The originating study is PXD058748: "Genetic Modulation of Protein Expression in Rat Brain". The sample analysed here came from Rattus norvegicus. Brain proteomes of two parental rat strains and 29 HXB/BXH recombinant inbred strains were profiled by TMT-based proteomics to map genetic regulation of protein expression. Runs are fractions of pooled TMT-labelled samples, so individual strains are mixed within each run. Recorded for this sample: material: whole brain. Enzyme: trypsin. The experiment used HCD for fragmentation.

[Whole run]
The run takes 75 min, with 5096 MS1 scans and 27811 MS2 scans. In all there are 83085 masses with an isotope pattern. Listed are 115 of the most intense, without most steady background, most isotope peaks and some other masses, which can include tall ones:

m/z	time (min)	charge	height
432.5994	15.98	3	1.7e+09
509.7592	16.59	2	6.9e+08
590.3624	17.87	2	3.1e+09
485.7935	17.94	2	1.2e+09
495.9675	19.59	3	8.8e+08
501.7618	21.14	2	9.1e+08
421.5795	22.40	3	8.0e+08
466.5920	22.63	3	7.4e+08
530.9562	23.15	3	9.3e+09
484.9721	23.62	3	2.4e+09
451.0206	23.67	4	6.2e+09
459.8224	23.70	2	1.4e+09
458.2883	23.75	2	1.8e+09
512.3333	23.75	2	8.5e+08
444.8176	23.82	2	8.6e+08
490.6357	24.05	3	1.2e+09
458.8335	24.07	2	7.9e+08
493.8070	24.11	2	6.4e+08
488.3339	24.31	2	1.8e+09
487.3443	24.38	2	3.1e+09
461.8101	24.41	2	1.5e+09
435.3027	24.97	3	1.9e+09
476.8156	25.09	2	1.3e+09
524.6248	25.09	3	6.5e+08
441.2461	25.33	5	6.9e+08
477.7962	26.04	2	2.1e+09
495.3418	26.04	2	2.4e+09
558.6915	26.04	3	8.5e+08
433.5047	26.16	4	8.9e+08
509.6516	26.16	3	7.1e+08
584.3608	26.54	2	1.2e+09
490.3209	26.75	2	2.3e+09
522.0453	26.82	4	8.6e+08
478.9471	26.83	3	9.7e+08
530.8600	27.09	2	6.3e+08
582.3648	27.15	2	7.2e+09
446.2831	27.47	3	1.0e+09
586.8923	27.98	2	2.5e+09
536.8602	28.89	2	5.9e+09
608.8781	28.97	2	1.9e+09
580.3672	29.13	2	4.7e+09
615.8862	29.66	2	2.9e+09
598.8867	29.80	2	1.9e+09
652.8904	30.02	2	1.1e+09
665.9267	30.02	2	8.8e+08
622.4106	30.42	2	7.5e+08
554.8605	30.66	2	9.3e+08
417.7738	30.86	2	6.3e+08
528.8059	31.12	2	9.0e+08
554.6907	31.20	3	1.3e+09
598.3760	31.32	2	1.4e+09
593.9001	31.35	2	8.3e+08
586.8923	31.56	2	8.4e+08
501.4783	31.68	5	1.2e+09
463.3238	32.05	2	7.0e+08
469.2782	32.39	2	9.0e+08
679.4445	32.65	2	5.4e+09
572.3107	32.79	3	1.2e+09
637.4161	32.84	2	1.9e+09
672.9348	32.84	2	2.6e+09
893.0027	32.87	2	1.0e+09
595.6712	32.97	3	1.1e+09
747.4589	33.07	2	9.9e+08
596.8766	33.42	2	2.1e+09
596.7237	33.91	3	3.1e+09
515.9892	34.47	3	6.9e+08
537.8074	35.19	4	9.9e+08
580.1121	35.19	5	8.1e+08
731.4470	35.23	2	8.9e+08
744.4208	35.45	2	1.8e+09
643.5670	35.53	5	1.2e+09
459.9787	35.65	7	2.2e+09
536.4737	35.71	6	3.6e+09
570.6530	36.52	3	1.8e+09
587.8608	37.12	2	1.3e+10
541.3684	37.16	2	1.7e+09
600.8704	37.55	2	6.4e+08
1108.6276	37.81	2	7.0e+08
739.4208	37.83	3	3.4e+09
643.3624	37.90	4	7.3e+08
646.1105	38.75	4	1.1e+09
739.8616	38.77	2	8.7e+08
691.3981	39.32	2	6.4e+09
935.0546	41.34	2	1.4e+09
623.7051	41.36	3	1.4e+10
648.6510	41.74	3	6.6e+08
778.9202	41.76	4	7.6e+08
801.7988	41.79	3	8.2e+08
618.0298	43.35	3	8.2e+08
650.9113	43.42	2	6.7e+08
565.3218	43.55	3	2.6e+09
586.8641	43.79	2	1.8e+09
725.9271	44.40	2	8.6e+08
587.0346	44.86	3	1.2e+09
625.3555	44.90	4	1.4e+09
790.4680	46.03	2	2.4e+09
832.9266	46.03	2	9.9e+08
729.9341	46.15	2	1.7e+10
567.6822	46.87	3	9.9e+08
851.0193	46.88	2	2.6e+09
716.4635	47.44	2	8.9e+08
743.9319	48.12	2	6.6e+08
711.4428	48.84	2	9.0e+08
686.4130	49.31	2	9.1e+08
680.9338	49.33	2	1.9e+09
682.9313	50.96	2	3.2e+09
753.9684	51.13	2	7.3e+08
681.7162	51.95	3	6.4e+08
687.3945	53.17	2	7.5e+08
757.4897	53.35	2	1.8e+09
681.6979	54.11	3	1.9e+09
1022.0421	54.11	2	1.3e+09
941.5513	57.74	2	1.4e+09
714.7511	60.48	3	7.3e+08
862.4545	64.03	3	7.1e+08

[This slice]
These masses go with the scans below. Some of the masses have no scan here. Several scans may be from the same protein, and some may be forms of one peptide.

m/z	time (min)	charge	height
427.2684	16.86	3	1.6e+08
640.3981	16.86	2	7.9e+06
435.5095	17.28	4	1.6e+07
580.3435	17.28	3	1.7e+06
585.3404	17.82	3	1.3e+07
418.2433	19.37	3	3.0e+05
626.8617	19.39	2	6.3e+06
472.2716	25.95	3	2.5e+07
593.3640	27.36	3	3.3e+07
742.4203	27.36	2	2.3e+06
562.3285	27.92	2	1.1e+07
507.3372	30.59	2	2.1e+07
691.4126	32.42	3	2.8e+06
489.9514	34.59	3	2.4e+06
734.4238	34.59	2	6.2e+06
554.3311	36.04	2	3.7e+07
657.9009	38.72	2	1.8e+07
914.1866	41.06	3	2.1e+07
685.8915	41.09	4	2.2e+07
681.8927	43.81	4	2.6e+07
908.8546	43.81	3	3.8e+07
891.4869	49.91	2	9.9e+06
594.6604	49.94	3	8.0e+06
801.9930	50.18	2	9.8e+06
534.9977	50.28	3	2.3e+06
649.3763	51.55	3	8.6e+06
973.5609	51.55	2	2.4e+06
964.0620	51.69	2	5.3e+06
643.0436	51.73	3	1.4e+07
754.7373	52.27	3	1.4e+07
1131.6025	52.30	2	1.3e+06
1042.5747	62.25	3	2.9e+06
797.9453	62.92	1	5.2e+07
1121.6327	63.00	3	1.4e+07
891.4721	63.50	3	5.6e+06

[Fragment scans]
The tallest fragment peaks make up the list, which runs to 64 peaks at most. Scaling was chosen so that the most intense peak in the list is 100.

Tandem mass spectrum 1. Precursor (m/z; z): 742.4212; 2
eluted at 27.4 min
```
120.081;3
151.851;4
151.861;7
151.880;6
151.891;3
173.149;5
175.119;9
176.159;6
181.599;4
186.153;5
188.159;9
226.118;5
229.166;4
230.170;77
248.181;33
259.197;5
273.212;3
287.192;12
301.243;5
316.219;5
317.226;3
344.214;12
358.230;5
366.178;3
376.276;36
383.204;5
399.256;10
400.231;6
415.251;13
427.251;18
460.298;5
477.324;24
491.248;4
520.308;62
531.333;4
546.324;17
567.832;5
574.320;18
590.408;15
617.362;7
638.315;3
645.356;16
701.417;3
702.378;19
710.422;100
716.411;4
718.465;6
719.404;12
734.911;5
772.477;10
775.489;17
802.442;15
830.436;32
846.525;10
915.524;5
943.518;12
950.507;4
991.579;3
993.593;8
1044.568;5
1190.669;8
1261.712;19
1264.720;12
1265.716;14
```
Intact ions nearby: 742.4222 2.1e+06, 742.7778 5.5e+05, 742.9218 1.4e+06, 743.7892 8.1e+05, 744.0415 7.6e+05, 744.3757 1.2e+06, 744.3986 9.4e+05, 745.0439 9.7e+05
Annotation:
376.276 → y1
477.324 → y2
590.408 → y3
718.465 → y4
775.489 → y5
846.525 → y6
993.593 → y7
287.192 → b1
344.214 → b2
491.248 → b3
638.315 → b4
460.298 → y2-NH3
415.251 → y6-NH3^2
427.251 → b3-CH4SO
574.320 → b4-CH4SO
645.356 → b5-CH4SO
702.378 → b6-CH4SO
830.436 → b7-CH4SO
943.518 → b8-CH4SO
1044.568 → b9-CH4SO
259.197 → a1
316.219 → a2
710.422 → prec-CH4SO^2
120.081 → Imm-F
230.170 → cleaved tag
ID: (+229.16)-GGM(+15.99)FAGQLTK(+229.16) - high, 99%

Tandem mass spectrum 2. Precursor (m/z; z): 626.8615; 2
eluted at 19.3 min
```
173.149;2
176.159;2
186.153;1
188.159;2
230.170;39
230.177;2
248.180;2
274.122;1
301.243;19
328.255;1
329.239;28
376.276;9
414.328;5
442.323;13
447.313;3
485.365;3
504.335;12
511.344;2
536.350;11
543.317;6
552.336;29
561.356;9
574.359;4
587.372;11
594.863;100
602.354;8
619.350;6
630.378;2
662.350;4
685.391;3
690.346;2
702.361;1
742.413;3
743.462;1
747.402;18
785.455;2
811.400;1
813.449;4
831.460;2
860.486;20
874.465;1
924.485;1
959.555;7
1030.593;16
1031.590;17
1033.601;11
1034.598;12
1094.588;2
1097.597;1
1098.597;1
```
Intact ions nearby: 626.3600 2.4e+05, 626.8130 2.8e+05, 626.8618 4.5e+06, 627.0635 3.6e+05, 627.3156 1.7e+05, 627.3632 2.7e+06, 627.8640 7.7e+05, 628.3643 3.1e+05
Annotation:
376.276 → y1
447.313 → y2
504.335 → y3
811.400 → y5
924.485 → y6
329.239 → b1
442.323 → b2
602.354 → b3
587.372 → y4-CH4SO
747.402 → y5-CH4SO
860.486 → y6-CH4SO
685.391 → b4-CH4SO
742.413 → b5-CH4SO
813.449 → b6-CH4SO
301.243 → a1
414.328 → a2
574.359 → a3
594.863 → prec-CH4SO^2
230.170 → cleaved tag
ID: (+229.16)-VIC(+57.02)M(+15.99)GAK(+229.16) - high, 99%

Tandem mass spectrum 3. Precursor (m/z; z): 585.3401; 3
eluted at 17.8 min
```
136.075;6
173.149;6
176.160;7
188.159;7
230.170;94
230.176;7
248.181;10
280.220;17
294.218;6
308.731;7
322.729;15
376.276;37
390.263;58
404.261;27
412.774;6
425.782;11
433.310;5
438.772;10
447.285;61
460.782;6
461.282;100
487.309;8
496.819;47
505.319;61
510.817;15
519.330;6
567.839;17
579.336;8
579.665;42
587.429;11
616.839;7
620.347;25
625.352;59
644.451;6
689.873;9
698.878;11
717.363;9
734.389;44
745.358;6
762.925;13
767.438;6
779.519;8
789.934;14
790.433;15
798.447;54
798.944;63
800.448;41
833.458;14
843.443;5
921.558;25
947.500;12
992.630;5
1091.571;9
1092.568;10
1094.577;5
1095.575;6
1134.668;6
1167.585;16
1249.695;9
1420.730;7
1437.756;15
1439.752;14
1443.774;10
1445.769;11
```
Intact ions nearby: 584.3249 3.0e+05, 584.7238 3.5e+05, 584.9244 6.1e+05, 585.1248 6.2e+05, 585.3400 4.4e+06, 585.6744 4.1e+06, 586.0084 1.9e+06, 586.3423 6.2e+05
Annotation:
376.276 → y1
505.319 → y2
620.347 → y3
734.389 → y4
833.458 → y5
947.500 → y6
1167.585 → y8
587.429 → b1
294.218 → b1^2
644.451 → b2
322.729 → b2^2
404.261 → b3^2
921.558 → b4
461.282 → b4^2
510.817 → b5^2
1134.668 → b6
567.839 → b6^2
1249.695 → b7
625.352 → b7^2
689.873 → b8^2
487.309 → y2-H2O
717.363 → y4-NH3
616.839 → b7-NH3^2
779.519 → a3
579.336 → prec-H2O^3
579.665 → prec-NH3^3
136.075 → Imm-Y
230.170 → cleaved tag
ID: (+229.16)-K(+229.16)GYNVNDEK(+229.16) - high, 99%

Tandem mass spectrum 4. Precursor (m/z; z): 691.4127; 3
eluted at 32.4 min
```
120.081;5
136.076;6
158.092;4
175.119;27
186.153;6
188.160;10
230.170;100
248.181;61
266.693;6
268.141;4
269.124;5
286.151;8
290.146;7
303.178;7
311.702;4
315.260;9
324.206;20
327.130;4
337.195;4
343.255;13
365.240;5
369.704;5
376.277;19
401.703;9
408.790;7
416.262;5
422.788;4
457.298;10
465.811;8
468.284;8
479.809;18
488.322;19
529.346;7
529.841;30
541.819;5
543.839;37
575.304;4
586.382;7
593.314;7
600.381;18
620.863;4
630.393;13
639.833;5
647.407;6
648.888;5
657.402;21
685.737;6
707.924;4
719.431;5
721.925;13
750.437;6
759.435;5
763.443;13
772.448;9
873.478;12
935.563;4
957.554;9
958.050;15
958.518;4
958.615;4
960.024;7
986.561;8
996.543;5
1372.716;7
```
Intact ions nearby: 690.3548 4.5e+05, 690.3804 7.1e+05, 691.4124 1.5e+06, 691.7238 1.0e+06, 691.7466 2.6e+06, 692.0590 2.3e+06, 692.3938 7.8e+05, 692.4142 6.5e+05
Annotation:
175.119 → y1
303.178 → y2
416.262 → y3
529.346 → y4
630.393 → y5
759.435 → y6
873.478 → y7
986.561 → y8
1372.716 → y12
343.255 → b1
422.788 → b4^2
958.615 → b5
479.809 → b5^2
543.839 → b6^2
600.381 → b7^2
657.402 → b8^2
721.925 → b9^2
772.448 → b10^2
158.092 → y1-NH3
286.151 → y2-NH3
648.888 → b8-NH3^2
763.443 → b10-H2O^2
315.260 → a1
685.737 → prec-NH3^3
230.170 → cleaved tag
ID: (+229.16)-LK(+229.16)GSNQLNETLLQR - high, 99%

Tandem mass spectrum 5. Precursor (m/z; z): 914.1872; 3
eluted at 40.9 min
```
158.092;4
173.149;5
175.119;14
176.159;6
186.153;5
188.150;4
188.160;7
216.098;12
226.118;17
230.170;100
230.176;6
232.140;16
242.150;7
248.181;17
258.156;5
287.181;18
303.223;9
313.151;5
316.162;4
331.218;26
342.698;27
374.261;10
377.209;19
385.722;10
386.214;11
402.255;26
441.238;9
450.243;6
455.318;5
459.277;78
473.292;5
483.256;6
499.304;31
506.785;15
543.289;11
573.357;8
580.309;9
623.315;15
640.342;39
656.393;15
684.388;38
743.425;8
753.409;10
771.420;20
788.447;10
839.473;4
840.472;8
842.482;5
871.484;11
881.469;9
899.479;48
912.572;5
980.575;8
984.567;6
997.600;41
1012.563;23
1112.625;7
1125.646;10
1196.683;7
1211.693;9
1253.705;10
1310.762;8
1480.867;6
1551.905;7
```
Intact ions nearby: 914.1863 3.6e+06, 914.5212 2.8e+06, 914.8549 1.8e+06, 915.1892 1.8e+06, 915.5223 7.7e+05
Annotation:
175.119 → y1
331.218 → b1
402.255 → b2
459.277 → b3
684.388 → b5
771.420 → b6
899.479 → b7
1012.563 → b8
1125.646 → b9
1196.683 → b10
1253.705 → b11
158.092 → y1-NH3
258.156 → y2-CH4SO
543.289 → y5-CH4SO
640.342 → y6-CH4SO
997.600 → y7-CH4SO
1112.625 → y8-CH4SO
580.309 → y8-NH3^2
1211.693 → y9-CH4SO
1310.762 → y10-CH4SO
1480.867 → y12-CH4SO
1551.905 → y13-CH4SO
753.409 → b6-H2O
881.469 → b7-H2O
303.223 → a1
374.261 → a2
656.393 → a5
743.425 → a6
871.484 → a7
984.567 → a8
226.118 → int AGP
242.150 → int LAG
313.151 → int PQS
230.170 → cleaved tag
ID: (+229.16)-TAGPQSQLLAGIVVDK(+229.16)PPSTM(+15.99)R - high, 99%

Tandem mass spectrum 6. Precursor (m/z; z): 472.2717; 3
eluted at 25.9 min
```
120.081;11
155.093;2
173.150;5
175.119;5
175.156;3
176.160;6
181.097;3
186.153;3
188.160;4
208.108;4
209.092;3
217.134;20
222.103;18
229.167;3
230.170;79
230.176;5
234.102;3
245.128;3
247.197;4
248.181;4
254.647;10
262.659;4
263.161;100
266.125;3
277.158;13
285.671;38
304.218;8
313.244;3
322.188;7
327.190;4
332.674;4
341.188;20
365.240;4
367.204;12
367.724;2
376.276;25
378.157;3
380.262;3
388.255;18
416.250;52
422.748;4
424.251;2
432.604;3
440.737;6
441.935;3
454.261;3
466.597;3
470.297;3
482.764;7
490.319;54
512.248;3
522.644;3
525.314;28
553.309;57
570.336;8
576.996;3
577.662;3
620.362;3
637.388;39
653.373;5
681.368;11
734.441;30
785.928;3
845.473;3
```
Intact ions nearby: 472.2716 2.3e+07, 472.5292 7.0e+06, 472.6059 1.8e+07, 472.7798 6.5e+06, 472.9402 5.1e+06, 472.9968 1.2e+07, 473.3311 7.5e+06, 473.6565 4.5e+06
Annotation:
376.276 → y1
490.319 → y2
637.388 → y3
734.441 → y4
367.724 → y4^2
416.250 → b1
553.309 → b2
277.158 → b2^2
681.368 → b3
341.188 → b3^2
620.362 → y3-NH3
845.473 → y5-NH3
332.674 → b3-NH3^2
388.255 → a1
525.314 → a2
653.373 → a3
466.597 → prec-NH3^3
217.134 → int PF-CO
245.128 → int PF
266.125 → int HQ
120.081 → Imm-F
230.170 → cleaved tag
ID: (+229.16)-WHQPFNK(+229.16) - high, 99%

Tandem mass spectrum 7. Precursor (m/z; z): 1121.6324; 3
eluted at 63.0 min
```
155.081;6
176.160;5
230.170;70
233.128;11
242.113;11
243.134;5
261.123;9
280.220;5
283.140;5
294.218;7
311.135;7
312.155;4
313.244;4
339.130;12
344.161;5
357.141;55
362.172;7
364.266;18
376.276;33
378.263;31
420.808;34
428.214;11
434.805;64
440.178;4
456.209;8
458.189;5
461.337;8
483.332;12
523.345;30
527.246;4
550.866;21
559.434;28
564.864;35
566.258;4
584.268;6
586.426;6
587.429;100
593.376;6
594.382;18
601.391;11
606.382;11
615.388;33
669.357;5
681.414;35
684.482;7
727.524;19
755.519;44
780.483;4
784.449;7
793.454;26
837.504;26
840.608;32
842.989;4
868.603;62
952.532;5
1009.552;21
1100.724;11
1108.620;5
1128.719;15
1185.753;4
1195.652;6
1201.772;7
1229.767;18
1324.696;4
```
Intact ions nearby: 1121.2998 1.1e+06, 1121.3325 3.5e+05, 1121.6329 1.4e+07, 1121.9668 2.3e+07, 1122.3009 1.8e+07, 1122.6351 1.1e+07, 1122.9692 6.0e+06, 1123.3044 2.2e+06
Annotation:
376.276 → y1
523.345 → y2
594.382 → y3
681.414 → y4
780.483 → y5
837.504 → y6
952.532 → y7
1009.552 → y8
1108.620 → y9
1195.652 → y10
1324.696 → y11
587.429 → b1
294.218 → b1^2
684.482 → b2
755.519 → b3
378.263 → b3^2
868.603 → b4
434.805 → b4^2
483.332 → b5^2
1128.719 → b6
564.864 → b6^2
1229.767 → b7
615.388 → b7^2
793.454 → b11^2
842.989 → b12^2
606.382 → b7-H2O^2
784.449 → b11-H2O^2
559.434 → a1
727.524 → a3
840.608 → a4
1100.724 → a6
1201.772 → a7
155.081 → int PG
233.128 → int PY-CO
242.113 → int PGS
243.134 → int IE
261.123 → int PY
344.161 → int PYT-H2O
357.141 → int PGSD
362.172 → int PYT
456.209 → int PGSDV
527.246 → int PGSDVA
230.170 → cleaved tag
ID: (+229.16)-K(+229.16)PALPYTPGSDVAGIIESVGDGVSAFK(+229.16) - high, 99%

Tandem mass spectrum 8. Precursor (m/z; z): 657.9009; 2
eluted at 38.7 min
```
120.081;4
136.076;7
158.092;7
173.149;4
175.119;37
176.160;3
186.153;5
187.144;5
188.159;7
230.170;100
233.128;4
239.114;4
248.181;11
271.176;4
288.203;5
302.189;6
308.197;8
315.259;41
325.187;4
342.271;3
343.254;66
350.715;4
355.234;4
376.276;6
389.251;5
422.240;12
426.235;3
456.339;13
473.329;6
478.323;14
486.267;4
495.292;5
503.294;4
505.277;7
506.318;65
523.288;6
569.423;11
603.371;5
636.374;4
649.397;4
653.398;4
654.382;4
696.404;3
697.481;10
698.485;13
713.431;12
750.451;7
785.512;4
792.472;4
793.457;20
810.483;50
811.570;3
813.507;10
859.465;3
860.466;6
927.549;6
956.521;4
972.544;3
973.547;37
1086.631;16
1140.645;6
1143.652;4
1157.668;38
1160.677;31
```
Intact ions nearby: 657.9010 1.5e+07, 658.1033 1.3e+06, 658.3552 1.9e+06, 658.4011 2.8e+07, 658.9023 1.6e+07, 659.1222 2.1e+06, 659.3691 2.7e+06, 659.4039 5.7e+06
Annotation:
175.119 → y1
859.465 → y7
972.544 → y8
343.254 → b1
456.339 → b2
569.423 → b3
697.481 → b4
158.092 → y1-NH3
315.259 → a1
355.234 → int LLQ
230.170 → cleaved tag
ID: (+229.16)-LLLQINSER - fairly high, 95%
Probably co-isolated: (+229.16)-LYPPLNTIR, 2+, precursor 658.40. Ions: y2 288.203, y3 389.251, y4 503.294, b2 506.318, b3 603.371, y6 713.431, y7 810.483, b5 813.507, b6 927.549, y8 973.547

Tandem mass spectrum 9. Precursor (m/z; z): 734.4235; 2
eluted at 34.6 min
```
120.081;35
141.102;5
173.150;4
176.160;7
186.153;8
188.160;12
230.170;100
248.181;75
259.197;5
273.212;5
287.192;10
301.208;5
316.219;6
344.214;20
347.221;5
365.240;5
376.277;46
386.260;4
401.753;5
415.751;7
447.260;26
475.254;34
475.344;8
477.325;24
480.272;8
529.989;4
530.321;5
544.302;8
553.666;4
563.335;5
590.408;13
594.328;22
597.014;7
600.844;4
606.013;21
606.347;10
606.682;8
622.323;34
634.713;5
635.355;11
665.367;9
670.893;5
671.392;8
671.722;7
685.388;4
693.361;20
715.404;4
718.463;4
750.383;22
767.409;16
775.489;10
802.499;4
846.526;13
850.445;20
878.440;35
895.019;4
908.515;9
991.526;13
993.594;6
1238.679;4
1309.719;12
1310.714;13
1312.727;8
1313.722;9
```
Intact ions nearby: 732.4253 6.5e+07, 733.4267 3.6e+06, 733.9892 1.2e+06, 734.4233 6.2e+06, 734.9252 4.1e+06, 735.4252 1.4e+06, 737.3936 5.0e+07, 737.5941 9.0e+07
Relative to scan 1, this peptide measures about 16.00 Da lighter. The peaks in common include scan 1's b2, y1, y2, y3, y4, y5, y6 and y7. Shifted by that mass: that scan's b3 to 475.254, b4 to 622.323.
Annotation:
376.277 → y1
477.325 → y2
590.408 → y3
718.463 → y4
775.489 → y5
846.526 → y6
993.594 → y7
287.192 → b1
344.214 → b2
475.254 → b3
622.323 → b4
693.361 → b5
750.383 → b6
878.440 → b7
991.526 → b8
259.197 → a1
316.219 → a2
447.260 → a3
594.328 → a4
665.367 → a5
850.445 → a7
120.081 → Imm-F
230.170 → cleaved tag
ID: (+229.16)-GGMFAGQLTK(+229.16) - high, 99%

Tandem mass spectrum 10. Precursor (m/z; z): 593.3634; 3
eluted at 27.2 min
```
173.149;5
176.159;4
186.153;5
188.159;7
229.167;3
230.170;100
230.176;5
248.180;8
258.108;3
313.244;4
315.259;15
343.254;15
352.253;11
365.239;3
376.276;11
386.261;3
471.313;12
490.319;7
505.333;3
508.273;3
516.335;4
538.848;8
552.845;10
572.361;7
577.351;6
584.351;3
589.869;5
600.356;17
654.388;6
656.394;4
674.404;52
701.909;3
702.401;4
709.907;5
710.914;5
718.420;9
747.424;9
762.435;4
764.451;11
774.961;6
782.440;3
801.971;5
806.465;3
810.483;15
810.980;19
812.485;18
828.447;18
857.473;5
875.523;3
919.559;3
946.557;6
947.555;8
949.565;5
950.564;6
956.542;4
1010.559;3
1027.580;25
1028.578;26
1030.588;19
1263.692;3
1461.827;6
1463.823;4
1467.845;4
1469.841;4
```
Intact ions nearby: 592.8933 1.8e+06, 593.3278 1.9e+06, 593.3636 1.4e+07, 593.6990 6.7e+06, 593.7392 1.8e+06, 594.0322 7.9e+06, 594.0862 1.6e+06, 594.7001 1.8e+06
Annotation:
376.276 → y1
490.319 → y2
577.351 → y3
674.404 → y4
516.335 → y5^2
589.869 → y6^2
654.388 → y7^2
718.420 → y8^2
343.254 → b1
471.313 → b2
600.356 → b3
747.424 → b4
552.845 → b5^2
701.909 → b8^2
656.394 → y4-H2O
709.907 → y8-NH3^2
315.259 → a1
572.361 → a3
762.435 → int QEFK(+229.16)
230.170 → cleaved tag
ID: (+229.16)-IQEFK(+229.16)PSNK(+229.16) - high, 99%

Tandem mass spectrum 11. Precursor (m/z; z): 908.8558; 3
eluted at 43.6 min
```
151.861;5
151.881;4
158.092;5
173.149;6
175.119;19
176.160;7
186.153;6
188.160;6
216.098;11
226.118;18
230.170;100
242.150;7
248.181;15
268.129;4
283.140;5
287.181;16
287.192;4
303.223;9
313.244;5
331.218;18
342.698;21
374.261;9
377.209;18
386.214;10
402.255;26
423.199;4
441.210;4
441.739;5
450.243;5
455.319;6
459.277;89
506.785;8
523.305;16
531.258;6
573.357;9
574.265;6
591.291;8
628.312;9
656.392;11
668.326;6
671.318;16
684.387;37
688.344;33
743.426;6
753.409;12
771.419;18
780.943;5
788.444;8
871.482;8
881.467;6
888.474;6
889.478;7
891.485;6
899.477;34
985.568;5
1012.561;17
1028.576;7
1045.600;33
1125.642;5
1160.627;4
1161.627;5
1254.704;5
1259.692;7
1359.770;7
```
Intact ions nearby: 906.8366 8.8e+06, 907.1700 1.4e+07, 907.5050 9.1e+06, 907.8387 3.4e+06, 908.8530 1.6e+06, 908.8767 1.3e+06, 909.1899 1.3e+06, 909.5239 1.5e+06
Against scan 5, the neutral mass is about 15.99 Da lighter. Shared peaks include that scan's b2, b3, b5, b6, b7, b8, b9 and y1.
Annotation:
175.119 → y1
591.291 → y5
688.344 → y6
1045.600 → y7
523.305 → y7^2
1160.627 → y8
1259.692 → y9
331.218 → b1
402.255 → b2
459.277 → b3
684.387 → b5
771.419 → b6
899.477 → b7
1012.561 → b8
1125.642 → b9
158.092 → y1-NH3
574.265 → y5-NH3
671.318 → y6-NH3
1028.576 → y7-NH3
753.409 → b6-H2O
881.467 → b7-H2O
303.223 → a1
374.261 → a2
656.392 → a5
743.426 → a6
871.482 → a7
216.098 → int QS
226.118 → int PQ
242.150 → int QL
283.140 → int GPQ
441.210 → int PQSQ
455.319 → int K(+229.16)P
230.170 → cleaved tag
1161.627 → y8 M+1
ID: (+229.16)-TAGPQSQLLAGIVVDK(+229.16)PPSTMR - high, 99%

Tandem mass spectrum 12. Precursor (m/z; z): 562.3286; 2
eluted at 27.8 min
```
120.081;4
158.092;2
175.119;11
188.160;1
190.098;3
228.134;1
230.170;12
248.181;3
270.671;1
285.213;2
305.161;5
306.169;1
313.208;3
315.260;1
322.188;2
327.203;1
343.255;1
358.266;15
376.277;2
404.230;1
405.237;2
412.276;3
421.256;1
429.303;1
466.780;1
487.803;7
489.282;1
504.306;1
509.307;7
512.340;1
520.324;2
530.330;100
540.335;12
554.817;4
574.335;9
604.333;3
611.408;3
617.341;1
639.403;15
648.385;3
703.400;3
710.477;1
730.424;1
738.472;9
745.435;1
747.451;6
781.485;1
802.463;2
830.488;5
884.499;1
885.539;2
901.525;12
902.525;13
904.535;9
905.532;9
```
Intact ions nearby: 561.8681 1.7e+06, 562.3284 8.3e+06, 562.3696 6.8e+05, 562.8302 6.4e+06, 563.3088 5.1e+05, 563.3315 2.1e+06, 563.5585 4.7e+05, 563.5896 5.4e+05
Annotation:
175.119 → y1
322.188 → y2
421.256 → y3
520.324 → y4
648.385 → y5
747.451 → y6
604.333 → b3
703.400 → b4
802.463 → b5
158.092 → y1-NH3
305.161 → y2-NH3
404.230 → y3-NH3
730.424 → y6-NH3
412.276 → b2-CH4SO
540.335 → b3-CH4SO
639.403 → b4-CH4SO
738.472 → b5-CH4SO
885.539 → b6-CH4SO
530.330 → prec-CH4SO^2
120.081 → Imm-F
230.170 → cleaved tag
ID: (+229.16)-M(+15.99)VQVVFR - fairly high, 90%

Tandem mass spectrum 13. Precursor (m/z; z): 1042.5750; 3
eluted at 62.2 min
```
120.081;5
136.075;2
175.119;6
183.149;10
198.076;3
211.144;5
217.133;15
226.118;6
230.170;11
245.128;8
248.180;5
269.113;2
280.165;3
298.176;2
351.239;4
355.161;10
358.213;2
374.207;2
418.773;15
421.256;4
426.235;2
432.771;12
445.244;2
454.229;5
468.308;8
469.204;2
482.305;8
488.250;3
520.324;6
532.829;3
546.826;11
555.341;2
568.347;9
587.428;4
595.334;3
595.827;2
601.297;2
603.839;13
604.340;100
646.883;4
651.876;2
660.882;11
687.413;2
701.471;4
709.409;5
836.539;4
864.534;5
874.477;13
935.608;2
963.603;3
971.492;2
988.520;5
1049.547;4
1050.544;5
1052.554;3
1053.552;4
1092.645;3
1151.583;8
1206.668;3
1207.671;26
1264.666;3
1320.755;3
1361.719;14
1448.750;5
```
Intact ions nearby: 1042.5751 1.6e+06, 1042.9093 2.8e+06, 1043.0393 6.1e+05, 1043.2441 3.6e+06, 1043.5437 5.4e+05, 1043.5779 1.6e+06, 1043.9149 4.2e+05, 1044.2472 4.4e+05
Annotation:
175.119 → y1
421.256 → y3
520.324 → y4
874.477 → y7
988.520 → y8
1151.583 → y9
1264.666 → y10
1361.719 → y11
1448.750 → y12
587.428 → b1
701.471 → b2
351.239 → b2^2
864.534 → b3
432.771 → b3^2
963.603 → b4
482.305 → b4^2
1092.645 → b5
546.826 → b5^2
1207.671 → b6
604.340 → b6^2
1320.755 → b7
660.882 → b7^2
709.409 → b8^2
971.492 → y8-NH3
595.334 → b6-H2O^2
595.827 → b6-NH3^2
651.876 → b7-H2O^2
836.539 → a3
935.608 → a4
183.149 → int IP-CO
211.144 → int IP
217.133 → int PF-CO
226.118 → int PQ
245.128 → int PF
280.165 → int LSP-H2O
298.176 → int LSP
355.161 → int PQE
358.213 → int IPF
374.207 → int PIY
445.244 → int PFLS
454.229 → int PQEV
469.204 → int NPQE
488.250 → int PIYN
601.297 → int PQEVF
120.081 → Imm-F
136.075 → Imm-Y
230.170 → cleaved tag
ID: (+229.16)-K(+229.16)NYVEDIPFLSPIYNPQEVFVR - high, 99%

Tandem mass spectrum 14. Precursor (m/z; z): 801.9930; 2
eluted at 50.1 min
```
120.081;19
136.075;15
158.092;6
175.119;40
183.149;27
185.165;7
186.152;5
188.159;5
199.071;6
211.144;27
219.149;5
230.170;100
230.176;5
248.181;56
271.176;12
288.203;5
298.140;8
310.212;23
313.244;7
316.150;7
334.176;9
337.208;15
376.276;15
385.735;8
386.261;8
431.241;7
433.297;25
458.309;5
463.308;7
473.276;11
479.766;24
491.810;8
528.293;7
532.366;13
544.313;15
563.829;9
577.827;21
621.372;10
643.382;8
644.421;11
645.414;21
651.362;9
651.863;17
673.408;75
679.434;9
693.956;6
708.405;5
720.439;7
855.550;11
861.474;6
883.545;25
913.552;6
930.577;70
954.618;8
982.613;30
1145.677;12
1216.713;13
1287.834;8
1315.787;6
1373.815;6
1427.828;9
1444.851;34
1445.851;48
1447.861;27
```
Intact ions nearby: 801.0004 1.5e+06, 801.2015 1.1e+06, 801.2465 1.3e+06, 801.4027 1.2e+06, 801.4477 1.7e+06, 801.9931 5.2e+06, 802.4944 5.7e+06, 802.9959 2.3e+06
Annotation:
175.119 → y1
288.203 → y2
458.309 → y4
621.372 → y5
720.439 → y6
930.577 → y8
1287.834 → y9
644.421 → y9^2
693.956 → y10^2
316.150 → b3
673.408 → b4
883.545 → b6
982.613 → b7
491.810 → b7^2
1145.677 → b8
1216.713 → b9
1315.787 → b10
158.092 → y1-NH3
271.176 → y2-NH3
913.552 → y8-NH3
199.071 → b2-H2O
298.140 → b3-H2O
645.414 → a4
855.550 → a6
954.618 → a7
310.212 → int PLV
334.176 → int VYA
473.276 → int PLVY
544.313 → int PLVYA
643.382 → int PLVYAV
136.075 → Imm-Y
230.170 → cleaved tag
ID: (+42.01)-SSVK(+229.16)PLVYAVIR - high, 99%

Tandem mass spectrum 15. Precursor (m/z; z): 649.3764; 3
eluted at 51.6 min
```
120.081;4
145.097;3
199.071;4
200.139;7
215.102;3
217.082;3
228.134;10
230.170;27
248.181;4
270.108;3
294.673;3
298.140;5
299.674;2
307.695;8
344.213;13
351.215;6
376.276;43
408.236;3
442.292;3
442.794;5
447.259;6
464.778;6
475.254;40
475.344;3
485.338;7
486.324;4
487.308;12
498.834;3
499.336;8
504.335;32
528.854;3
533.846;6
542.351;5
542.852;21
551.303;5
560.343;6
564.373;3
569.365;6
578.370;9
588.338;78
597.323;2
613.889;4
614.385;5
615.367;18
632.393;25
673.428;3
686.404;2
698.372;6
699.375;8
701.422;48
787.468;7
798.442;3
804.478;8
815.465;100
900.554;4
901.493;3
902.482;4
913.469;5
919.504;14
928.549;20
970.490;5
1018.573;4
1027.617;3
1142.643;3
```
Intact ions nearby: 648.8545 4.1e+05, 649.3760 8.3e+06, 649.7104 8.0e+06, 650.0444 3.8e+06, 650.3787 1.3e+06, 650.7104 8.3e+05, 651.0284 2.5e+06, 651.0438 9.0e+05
Annotation:
376.276 → y1
504.335 → y2
632.393 → y3
804.478 → y5
919.504 → y6
1018.573 → y7
344.213 → b1
475.254 → b2
588.338 → b3
701.422 → b4
815.465 → b5
928.549 → b6
1027.617 → b7
1142.643 → b8
486.324 → y2-H2O
487.308 → y2-NH3
614.385 → y3-H2O
615.367 → y3-NH3
686.404 → y4-NH3
901.493 → y6-H2O
902.482 → y6-NH3
798.442 → b5-NH3
447.259 → a2
560.343 → a3
673.428 → a4
787.468 → a5
900.554 → a6
199.071 → int DT-H2O
200.139 → int IN-CO
215.102 → int VD
217.082 → int DT
228.134 → int IN
230.170 → cleaved tag
ID: (+229.16)-NMLINIVDTAQQK(+229.16) - high, 99%

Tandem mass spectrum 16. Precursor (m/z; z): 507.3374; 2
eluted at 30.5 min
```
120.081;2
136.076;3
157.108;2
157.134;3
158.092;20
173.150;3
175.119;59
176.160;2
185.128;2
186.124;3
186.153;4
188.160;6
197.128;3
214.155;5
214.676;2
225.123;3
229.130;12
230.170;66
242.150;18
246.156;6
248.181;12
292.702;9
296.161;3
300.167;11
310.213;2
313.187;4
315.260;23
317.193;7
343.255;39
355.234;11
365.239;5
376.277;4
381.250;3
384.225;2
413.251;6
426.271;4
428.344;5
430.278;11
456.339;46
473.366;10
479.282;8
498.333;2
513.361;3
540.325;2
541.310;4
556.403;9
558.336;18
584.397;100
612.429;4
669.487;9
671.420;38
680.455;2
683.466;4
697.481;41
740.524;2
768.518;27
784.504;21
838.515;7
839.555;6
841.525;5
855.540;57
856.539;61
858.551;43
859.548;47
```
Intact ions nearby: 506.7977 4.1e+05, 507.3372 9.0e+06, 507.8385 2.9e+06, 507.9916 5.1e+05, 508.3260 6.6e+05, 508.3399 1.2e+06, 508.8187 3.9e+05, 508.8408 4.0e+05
Annotation:
175.119 → y1
246.156 → y2
317.193 → y3
430.278 → y4
558.336 → y5
671.420 → y6
343.255 → b1
456.339 → b2
584.397 → b3
697.481 → b4
768.518 → b5
839.555 → b6
157.108 → y1-H2O
158.092 → y1-NH3
229.130 → y2-NH3
300.167 → y3-NH3
413.251 → y4-NH3
541.310 → y5-NH3
680.455 → b4-NH3
315.260 → a1
428.344 → a2
556.403 → a3
669.487 → a4
740.524 → a5
498.333 → prec-H2O^2
157.134 → int IA-CO
185.128 → int IA
214.155 → int IQ-CO
242.150 → int IQ
313.187 → int QIA
355.234 → int IQI
384.225 → int QIAA
426.271 → int IQIA
230.170 → cleaved tag
ID: (+229.16)-LIQIAAR - low, 45%; or (+229.16)-ILQLAAR - low, 45%
The sequence fits with Ile and with Leu.

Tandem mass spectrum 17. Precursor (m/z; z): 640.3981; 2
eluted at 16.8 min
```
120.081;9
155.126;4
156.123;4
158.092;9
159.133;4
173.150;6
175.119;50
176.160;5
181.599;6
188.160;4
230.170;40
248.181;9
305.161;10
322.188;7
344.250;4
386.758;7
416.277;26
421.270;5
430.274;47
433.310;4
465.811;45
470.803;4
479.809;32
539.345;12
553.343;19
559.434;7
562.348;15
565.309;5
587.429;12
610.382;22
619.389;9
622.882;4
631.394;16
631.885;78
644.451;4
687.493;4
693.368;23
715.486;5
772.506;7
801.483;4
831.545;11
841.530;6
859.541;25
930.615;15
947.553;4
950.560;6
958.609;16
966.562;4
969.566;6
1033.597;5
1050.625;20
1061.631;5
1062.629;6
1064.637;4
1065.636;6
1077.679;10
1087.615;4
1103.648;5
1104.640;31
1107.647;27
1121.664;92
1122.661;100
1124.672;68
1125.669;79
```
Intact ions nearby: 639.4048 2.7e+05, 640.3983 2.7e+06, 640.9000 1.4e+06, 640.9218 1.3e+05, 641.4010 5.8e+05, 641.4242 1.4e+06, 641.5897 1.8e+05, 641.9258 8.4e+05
Annotation:
175.119 → y1
322.188 → y2
565.309 → y5
693.368 → y7
587.429 → b1
644.451 → b2
715.486 → b3
772.506 → b4
386.758 → b4^2
859.541 → b5
430.274 → b5^2
958.609 → b6
479.809 → b6^2
553.343 → b7^2
158.092 → y1-NH3
305.161 → y2-NH3
841.530 → b5-H2O
421.270 → b5-H2O^2
470.803 → b6-H2O^2
559.434 → a1
687.493 → a3
831.545 → a5
930.615 → a6
631.394 → prec-H2O^2
631.885 → prec-NH3^2
120.081 → Imm-F
230.170 → cleaved tag
ID: (+229.16)-K(+229.16)GAGSVFR - high, 99%

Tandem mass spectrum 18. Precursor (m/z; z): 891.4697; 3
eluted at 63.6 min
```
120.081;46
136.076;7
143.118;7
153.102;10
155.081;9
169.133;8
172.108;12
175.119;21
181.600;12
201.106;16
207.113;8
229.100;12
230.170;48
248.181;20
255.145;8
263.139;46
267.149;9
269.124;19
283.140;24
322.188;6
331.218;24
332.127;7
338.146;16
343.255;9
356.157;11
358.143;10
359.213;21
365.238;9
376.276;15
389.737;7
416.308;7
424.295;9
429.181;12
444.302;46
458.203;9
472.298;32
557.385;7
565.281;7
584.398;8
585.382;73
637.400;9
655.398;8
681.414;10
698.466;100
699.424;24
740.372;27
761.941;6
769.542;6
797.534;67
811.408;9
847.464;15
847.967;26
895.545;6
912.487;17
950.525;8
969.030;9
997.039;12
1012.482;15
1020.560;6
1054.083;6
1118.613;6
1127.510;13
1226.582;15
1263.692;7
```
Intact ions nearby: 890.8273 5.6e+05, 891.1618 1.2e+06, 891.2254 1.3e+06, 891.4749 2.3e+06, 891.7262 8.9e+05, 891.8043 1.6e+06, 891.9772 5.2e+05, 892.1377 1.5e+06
Annotation:
175.119 → y1
322.188 → y2
740.372 → y6
811.408 → y7
1012.482 → y9
1127.510 → y10
1226.582 → y11
359.213 → b1
472.298 → b2
585.382 → b3
698.466 → b4
797.534 → b5
331.218 → a1
444.302 → a2
557.385 → a3
769.542 → a5
155.081 → int PG
269.124 → int PGN
356.157 → int PGNS
120.081 → Imm-F
230.170 → cleaved tag
ID: (+229.16)-EILLVPGNSFFVDNSAPSSFFR - high, 99%

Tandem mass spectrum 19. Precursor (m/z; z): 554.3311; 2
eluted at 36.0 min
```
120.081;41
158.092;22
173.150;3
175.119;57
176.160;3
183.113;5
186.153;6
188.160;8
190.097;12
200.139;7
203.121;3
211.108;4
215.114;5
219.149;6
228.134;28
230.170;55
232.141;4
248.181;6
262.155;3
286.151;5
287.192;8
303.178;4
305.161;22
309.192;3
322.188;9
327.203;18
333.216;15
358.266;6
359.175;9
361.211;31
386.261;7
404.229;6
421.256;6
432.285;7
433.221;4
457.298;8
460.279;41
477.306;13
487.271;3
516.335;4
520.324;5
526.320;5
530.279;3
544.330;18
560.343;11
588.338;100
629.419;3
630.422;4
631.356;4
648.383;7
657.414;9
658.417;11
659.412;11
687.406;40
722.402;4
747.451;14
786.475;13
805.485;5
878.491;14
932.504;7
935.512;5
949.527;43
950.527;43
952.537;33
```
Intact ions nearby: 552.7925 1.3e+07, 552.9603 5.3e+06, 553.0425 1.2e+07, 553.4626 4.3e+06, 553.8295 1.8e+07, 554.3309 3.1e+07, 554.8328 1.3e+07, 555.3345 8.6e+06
Compared with scan 12, the neutral mass is about 16.00 Da lighter. Recurring here: that scan's y1, y2, y3, y4, y5 and y6. Shifted by that mass: scan 12's b3 to 588.338, b4 to 687.406, b5 to 786.475.
Annotation:
175.119 → y1
322.188 → y2
421.256 → y3
520.324 → y4
648.383 → y5
747.451 → y6
361.211 → b1
460.279 → b2
588.338 → b3
687.406 → b4
786.475 → b5
158.092 → y1-NH3
305.161 → y2-NH3
404.229 → y3-NH3
631.356 → y5-NH3
333.216 → a1
432.285 → a2
560.343 → a3
659.412 → a4
200.139 → int VQ-CO
228.134 → int VQ
327.203 → int VQV
120.081 → Imm-F
230.170 → cleaved tag
ID: (+229.16)-MVQVVFR - high, 99%
Probably co-isolated: (+229.16)-GVASLFAGR, 2+, precursor 553.83. Ions: y2 232.141, y3 303.178, b2 386.261, b3 457.298, b4 544.330, b5 657.414

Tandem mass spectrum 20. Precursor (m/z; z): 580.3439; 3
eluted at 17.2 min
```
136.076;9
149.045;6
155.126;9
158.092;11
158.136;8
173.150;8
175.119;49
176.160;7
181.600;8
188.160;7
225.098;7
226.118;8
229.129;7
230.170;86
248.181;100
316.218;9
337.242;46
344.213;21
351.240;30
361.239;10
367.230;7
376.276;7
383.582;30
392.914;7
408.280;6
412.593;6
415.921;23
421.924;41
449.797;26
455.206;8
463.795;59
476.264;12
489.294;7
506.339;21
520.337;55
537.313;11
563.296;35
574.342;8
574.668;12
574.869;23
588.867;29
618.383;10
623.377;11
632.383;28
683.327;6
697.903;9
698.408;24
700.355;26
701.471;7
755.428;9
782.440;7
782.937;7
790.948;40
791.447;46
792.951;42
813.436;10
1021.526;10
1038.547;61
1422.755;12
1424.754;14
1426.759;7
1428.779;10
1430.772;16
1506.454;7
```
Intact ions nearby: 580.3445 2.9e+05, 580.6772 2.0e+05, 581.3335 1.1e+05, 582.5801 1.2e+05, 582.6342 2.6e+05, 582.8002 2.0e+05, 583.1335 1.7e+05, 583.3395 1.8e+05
Annotation:
175.119 → y1
476.264 → y4
563.296 → y5
700.355 → y6
813.436 → y7
1038.547 → y9
698.408 → y10^2
344.213 → b1
701.471 → b2
351.240 → b2^2
463.795 → b4^2
520.337 → b5^2
588.867 → b6^2
632.383 → b7^2
697.903 → b8^2
158.092 → y1-NH3
229.129 → y2-NH3
683.327 → y6-NH3
1021.526 → y9-NH3
623.377 → b7-H2O^2
316.218 → a1
574.342 → prec-H2O^3
574.668 → prec-NH3^3
225.098 → int HS
226.118 → int PQ
455.206 → int HSMV
230.170 → cleaved tag
ID: (+229.16)-NK(+229.16)PQLHSMVAR - high, 99%

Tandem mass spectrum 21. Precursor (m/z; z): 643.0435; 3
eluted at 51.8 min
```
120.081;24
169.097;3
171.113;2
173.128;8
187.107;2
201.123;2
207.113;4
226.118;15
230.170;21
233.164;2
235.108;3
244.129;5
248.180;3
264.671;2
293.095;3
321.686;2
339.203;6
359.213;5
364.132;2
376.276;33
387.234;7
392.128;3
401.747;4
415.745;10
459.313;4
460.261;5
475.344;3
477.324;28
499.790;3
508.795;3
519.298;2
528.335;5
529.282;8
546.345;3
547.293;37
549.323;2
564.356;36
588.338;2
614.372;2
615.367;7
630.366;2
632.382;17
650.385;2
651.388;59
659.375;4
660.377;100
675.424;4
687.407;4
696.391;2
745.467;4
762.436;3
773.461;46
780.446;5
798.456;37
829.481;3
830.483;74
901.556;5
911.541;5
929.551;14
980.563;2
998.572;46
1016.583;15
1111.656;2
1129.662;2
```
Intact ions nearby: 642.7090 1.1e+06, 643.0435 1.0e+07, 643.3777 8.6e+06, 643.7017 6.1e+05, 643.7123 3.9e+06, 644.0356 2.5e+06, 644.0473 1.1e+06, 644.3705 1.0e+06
Annotation:
376.276 → y1
477.324 → y2
564.356 → y3
651.388 → y4
798.456 → y5
911.541 → y6
998.572 → y7
499.790 → y7^2
549.323 → y8^2
359.213 → b1
460.261 → b2
547.293 → b3
660.377 → b4
773.461 → b5
830.483 → b6
929.551 → b7
1016.583 → b8
1129.662 → b9
459.313 → y2-H2O
546.345 → y3-H2O
780.446 → y5-H2O
980.563 → y7-H2O
529.282 → b3-H2O
1111.656 → b9-H2O
519.298 → a3
632.382 → a4
745.467 → a5
901.556 → a7
169.097 → int VS-H2O
171.113 → int IG
173.128 → int SI-CO
187.107 → int VS
201.123 → int SI
207.113 → int FS-CO
226.118 → int GVS-H2O
235.108 → int FS
244.129 → int GVS
120.081 → Imm-F
230.170 → cleaved tag
ID: (+229.16)-ETSIIGVSLFSSTK(+229.16) - high, 99%

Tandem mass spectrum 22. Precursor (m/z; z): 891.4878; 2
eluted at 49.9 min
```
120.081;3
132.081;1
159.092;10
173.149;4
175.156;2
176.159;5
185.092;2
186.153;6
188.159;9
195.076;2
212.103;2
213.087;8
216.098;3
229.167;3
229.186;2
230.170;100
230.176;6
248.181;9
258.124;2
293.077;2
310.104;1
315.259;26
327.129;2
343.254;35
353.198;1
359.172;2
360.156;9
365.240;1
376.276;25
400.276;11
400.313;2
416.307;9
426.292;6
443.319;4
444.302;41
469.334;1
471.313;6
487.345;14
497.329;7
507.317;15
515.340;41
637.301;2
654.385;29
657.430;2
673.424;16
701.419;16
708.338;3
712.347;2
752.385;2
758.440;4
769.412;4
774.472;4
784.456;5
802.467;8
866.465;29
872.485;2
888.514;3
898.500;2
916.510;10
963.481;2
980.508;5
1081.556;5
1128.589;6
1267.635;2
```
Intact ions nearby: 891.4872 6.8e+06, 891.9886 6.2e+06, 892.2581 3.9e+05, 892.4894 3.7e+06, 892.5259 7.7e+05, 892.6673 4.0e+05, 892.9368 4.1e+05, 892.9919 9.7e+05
Annotation:
376.276 → y1
507.317 → y2
654.385 → y3
769.412 → y4
866.465 → y5
980.508 → y6
1081.556 → y7
1267.635 → y8
343.254 → b1
444.302 → b2
515.340 → b3
701.419 → b4
802.467 → b5
916.510 → b6
1128.589 → b8
752.385 → y4-NH3
963.481 → y6-NH3
426.292 → b2-H2O
497.329 → b3-H2O
784.456 → b5-H2O
898.500 → b6-H2O
315.259 → a1
416.307 → a2
487.345 → a3
673.424 → a4
774.472 → a5
888.514 → a6
185.092 → int PD-CO
212.103 → int NP
213.087 → int PD
216.098 → int TN
258.124 → int AW
327.129 → int NPD
359.172 → int TAW
360.156 → int PDF
120.081 → Imm-F
159.092 → Imm-W
230.170 → cleaved tag
ID: (+229.16)-LTAWTNPDFMK(+229.16) - high, 99%

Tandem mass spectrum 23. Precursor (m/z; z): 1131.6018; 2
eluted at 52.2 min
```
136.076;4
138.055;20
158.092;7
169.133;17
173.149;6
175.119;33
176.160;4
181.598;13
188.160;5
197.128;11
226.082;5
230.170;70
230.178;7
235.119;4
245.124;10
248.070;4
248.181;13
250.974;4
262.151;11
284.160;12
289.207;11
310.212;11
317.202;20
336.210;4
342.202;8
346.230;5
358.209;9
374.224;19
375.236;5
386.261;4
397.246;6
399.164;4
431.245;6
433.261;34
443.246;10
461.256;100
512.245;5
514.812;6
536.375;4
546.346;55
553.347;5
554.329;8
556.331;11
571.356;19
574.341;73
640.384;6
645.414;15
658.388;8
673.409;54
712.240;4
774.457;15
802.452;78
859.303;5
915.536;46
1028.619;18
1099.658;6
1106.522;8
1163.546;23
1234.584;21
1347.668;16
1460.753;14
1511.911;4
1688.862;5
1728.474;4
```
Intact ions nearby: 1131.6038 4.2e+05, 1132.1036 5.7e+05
Annotation:
175.119 → y1
262.151 → y2
375.236 → y3
571.356 → y5
658.388 → y6
1106.522 → y11
1163.546 → y12
1234.584 → y13
1347.668 → y14
1460.753 → y15
1688.862 → y17
317.202 → b1
374.224 → b2
461.256 → b3
574.341 → b4
673.409 → b5
802.452 → b6
915.536 → b7
1028.619 → b8
1099.658 → b9
158.092 → y1-NH3
245.124 → y2-NH3
358.209 → y3-NH3
553.347 → y5-H2O
554.329 → y5-NH3
640.384 → y6-H2O
443.246 → b3-H2O
556.331 → b4-H2O
289.207 → a1
346.230 → a2
433.261 → a3
546.346 → a4
645.414 → a5
774.457 → a6
169.133 → int PV-CO
197.128 → int PV
248.070 → int SC(+57.02)
284.160 → int SPV
310.212 → int PVL
342.202 → int IVE
397.246 → int SPVL
230.170 → cleaved tag
ID: (+229.16)-SGSIVELLAGGGSSC(+57.02)SPVLSR - high, 99%

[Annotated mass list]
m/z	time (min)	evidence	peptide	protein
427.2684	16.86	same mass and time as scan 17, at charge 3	(+229.16)-K(+229.16)GAGSVFR	Rpl8
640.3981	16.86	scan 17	(+229.16)-K(+229.16)GAGSVFR	Rpl8
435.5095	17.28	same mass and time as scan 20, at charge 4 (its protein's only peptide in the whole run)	(+229.16)-NK(+229.16)PQLHSMVAR	Pgbd5 (rests on one peptide)
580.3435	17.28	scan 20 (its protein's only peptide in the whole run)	(+229.16)-NK(+229.16)PQLHSMVAR	Pgbd5 (rests on one peptide)
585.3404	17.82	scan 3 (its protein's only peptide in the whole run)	(+229.16)-K(+229.16)GYNVNDEK(+229.16)	Basp1 (rests on one peptide)
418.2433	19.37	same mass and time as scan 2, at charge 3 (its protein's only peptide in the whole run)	(+229.16)-VIC(+57.02)M(+15.99)GAK(+229.16)	Ggct (rests on one peptide)
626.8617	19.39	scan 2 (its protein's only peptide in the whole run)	(+229.16)-VIC(+57.02)M(+15.99)GAK(+229.16)	Ggct (rests on one peptide)
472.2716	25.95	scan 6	(+229.16)-WHQPFNK(+229.16)	Serpinb9
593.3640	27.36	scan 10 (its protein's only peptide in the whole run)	(+229.16)-IQEFK(+229.16)PSNK(+229.16)	Uba6 (rests on one peptide)
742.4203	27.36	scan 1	(+229.16)-GGM(+15.99)FAGQLTK(+229.16)	Acp6
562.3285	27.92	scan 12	(+229.16)-M(+15.99)VQVVFR	Acp6
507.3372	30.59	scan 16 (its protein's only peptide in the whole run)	(+229.16)-LIQIAAR (I or L uncertain)	Hnrnpul1 (rests on one peptide)
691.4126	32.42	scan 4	(+229.16)-LK(+229.16)GSNQLNETLLQR	Ddc
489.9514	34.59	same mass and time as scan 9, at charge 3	(+229.16)-GGMFAGQLTK(+229.16)	Acp6
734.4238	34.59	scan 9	(+229.16)-GGMFAGQLTK(+229.16)	Acp6
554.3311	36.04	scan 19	(+229.16)-MVQVVFR	Acp6
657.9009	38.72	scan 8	(+229.16)-LLLQINSER	Htt
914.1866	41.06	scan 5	(+229.16)-TAGPQSQLLAGIVVDK(+229.16)PPSTM(+15.99)R	Add3
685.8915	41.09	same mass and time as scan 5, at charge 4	(+229.16)-TAGPQSQLLAGIVVDK(+229.16)PPSTM(+15.99)R	Add3
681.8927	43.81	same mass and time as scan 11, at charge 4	(+229.16)-TAGPQSQLLAGIVVDK(+229.16)PPSTMR	Add3
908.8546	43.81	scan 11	(+229.16)-TAGPQSQLLAGIVVDK(+229.16)PPSTMR	Add3
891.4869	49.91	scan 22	(+229.16)-LTAWTNPDFMK(+229.16)	Serpinb9
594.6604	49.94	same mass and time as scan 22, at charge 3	(+229.16)-LTAWTNPDFMK(+229.16)	Serpinb9
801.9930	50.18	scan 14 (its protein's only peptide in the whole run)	(+42.01)-SSVK(+229.16)PLVYAVIR	Sgtb (rests on one peptide)
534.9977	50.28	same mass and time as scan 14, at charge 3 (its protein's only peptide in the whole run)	(+42.01)-SSVK(+229.16)PLVYAVIR	Sgtb (rests on one peptide)
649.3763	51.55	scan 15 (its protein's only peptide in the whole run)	(+229.16)-NMLINIVDTAQQK(+229.16)	Shank2 (rests on one peptide)
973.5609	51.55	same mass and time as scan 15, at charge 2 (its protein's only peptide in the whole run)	(+229.16)-NMLINIVDTAQQK(+229.16)	Shank2 (rests on one peptide)
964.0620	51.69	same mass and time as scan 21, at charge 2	(+229.16)-ETSIIGVSLFSSTK(+229.16)	Cryz
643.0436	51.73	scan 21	(+229.16)-ETSIIGVSLFSSTK(+229.16)	Cryz
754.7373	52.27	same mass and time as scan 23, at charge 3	(+229.16)-SGSIVELLAGGGSSC(+57.02)SPVLSR	Htt
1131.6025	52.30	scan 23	(+229.16)-SGSIVELLAGGGSSC(+57.02)SPVLSR	Htt
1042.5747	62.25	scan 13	(+229.16)-K(+229.16)NYVEDIPFLSPIYNPQEVFVR	Acp6
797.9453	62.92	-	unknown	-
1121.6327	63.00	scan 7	(+229.16)-K(+229.16)PALPYTPGSDVAGIIESVGDGVSAFK(+229.16)	Cryz
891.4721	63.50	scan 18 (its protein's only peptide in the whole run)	(+229.16)-EILLVPGNSFFVDNSAPSSFFR	Aadat (rests on one peptide)

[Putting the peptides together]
- Scans 1, 9, 12, 13 and 19: 3 peptides of Lysophosphatidic acid phosphatase type 6 (Acp6, F6Q1U6). These scans cover residues 40-46, 105-114 and 129-150 of its 413 residues.
- Scans 6 and 22: 2 peptides of Serpin family B member 9 (Serpinb9, A0A8I6A0T8). These scans cover residues 193-199 and 273-283 of its 396 residues.
- Scans 7 and 21: 2 peptides of Quinone oxidoreductase (Cryz, Q6AYT0). These scans cover residues 62-88 and 263-276 of its 329 residues.
- Scans 8 and 23: 2 peptides of Huntingtin (Htt, P51111). These scans cover residues 387-407 and 2565-2573 of its 3110 residues.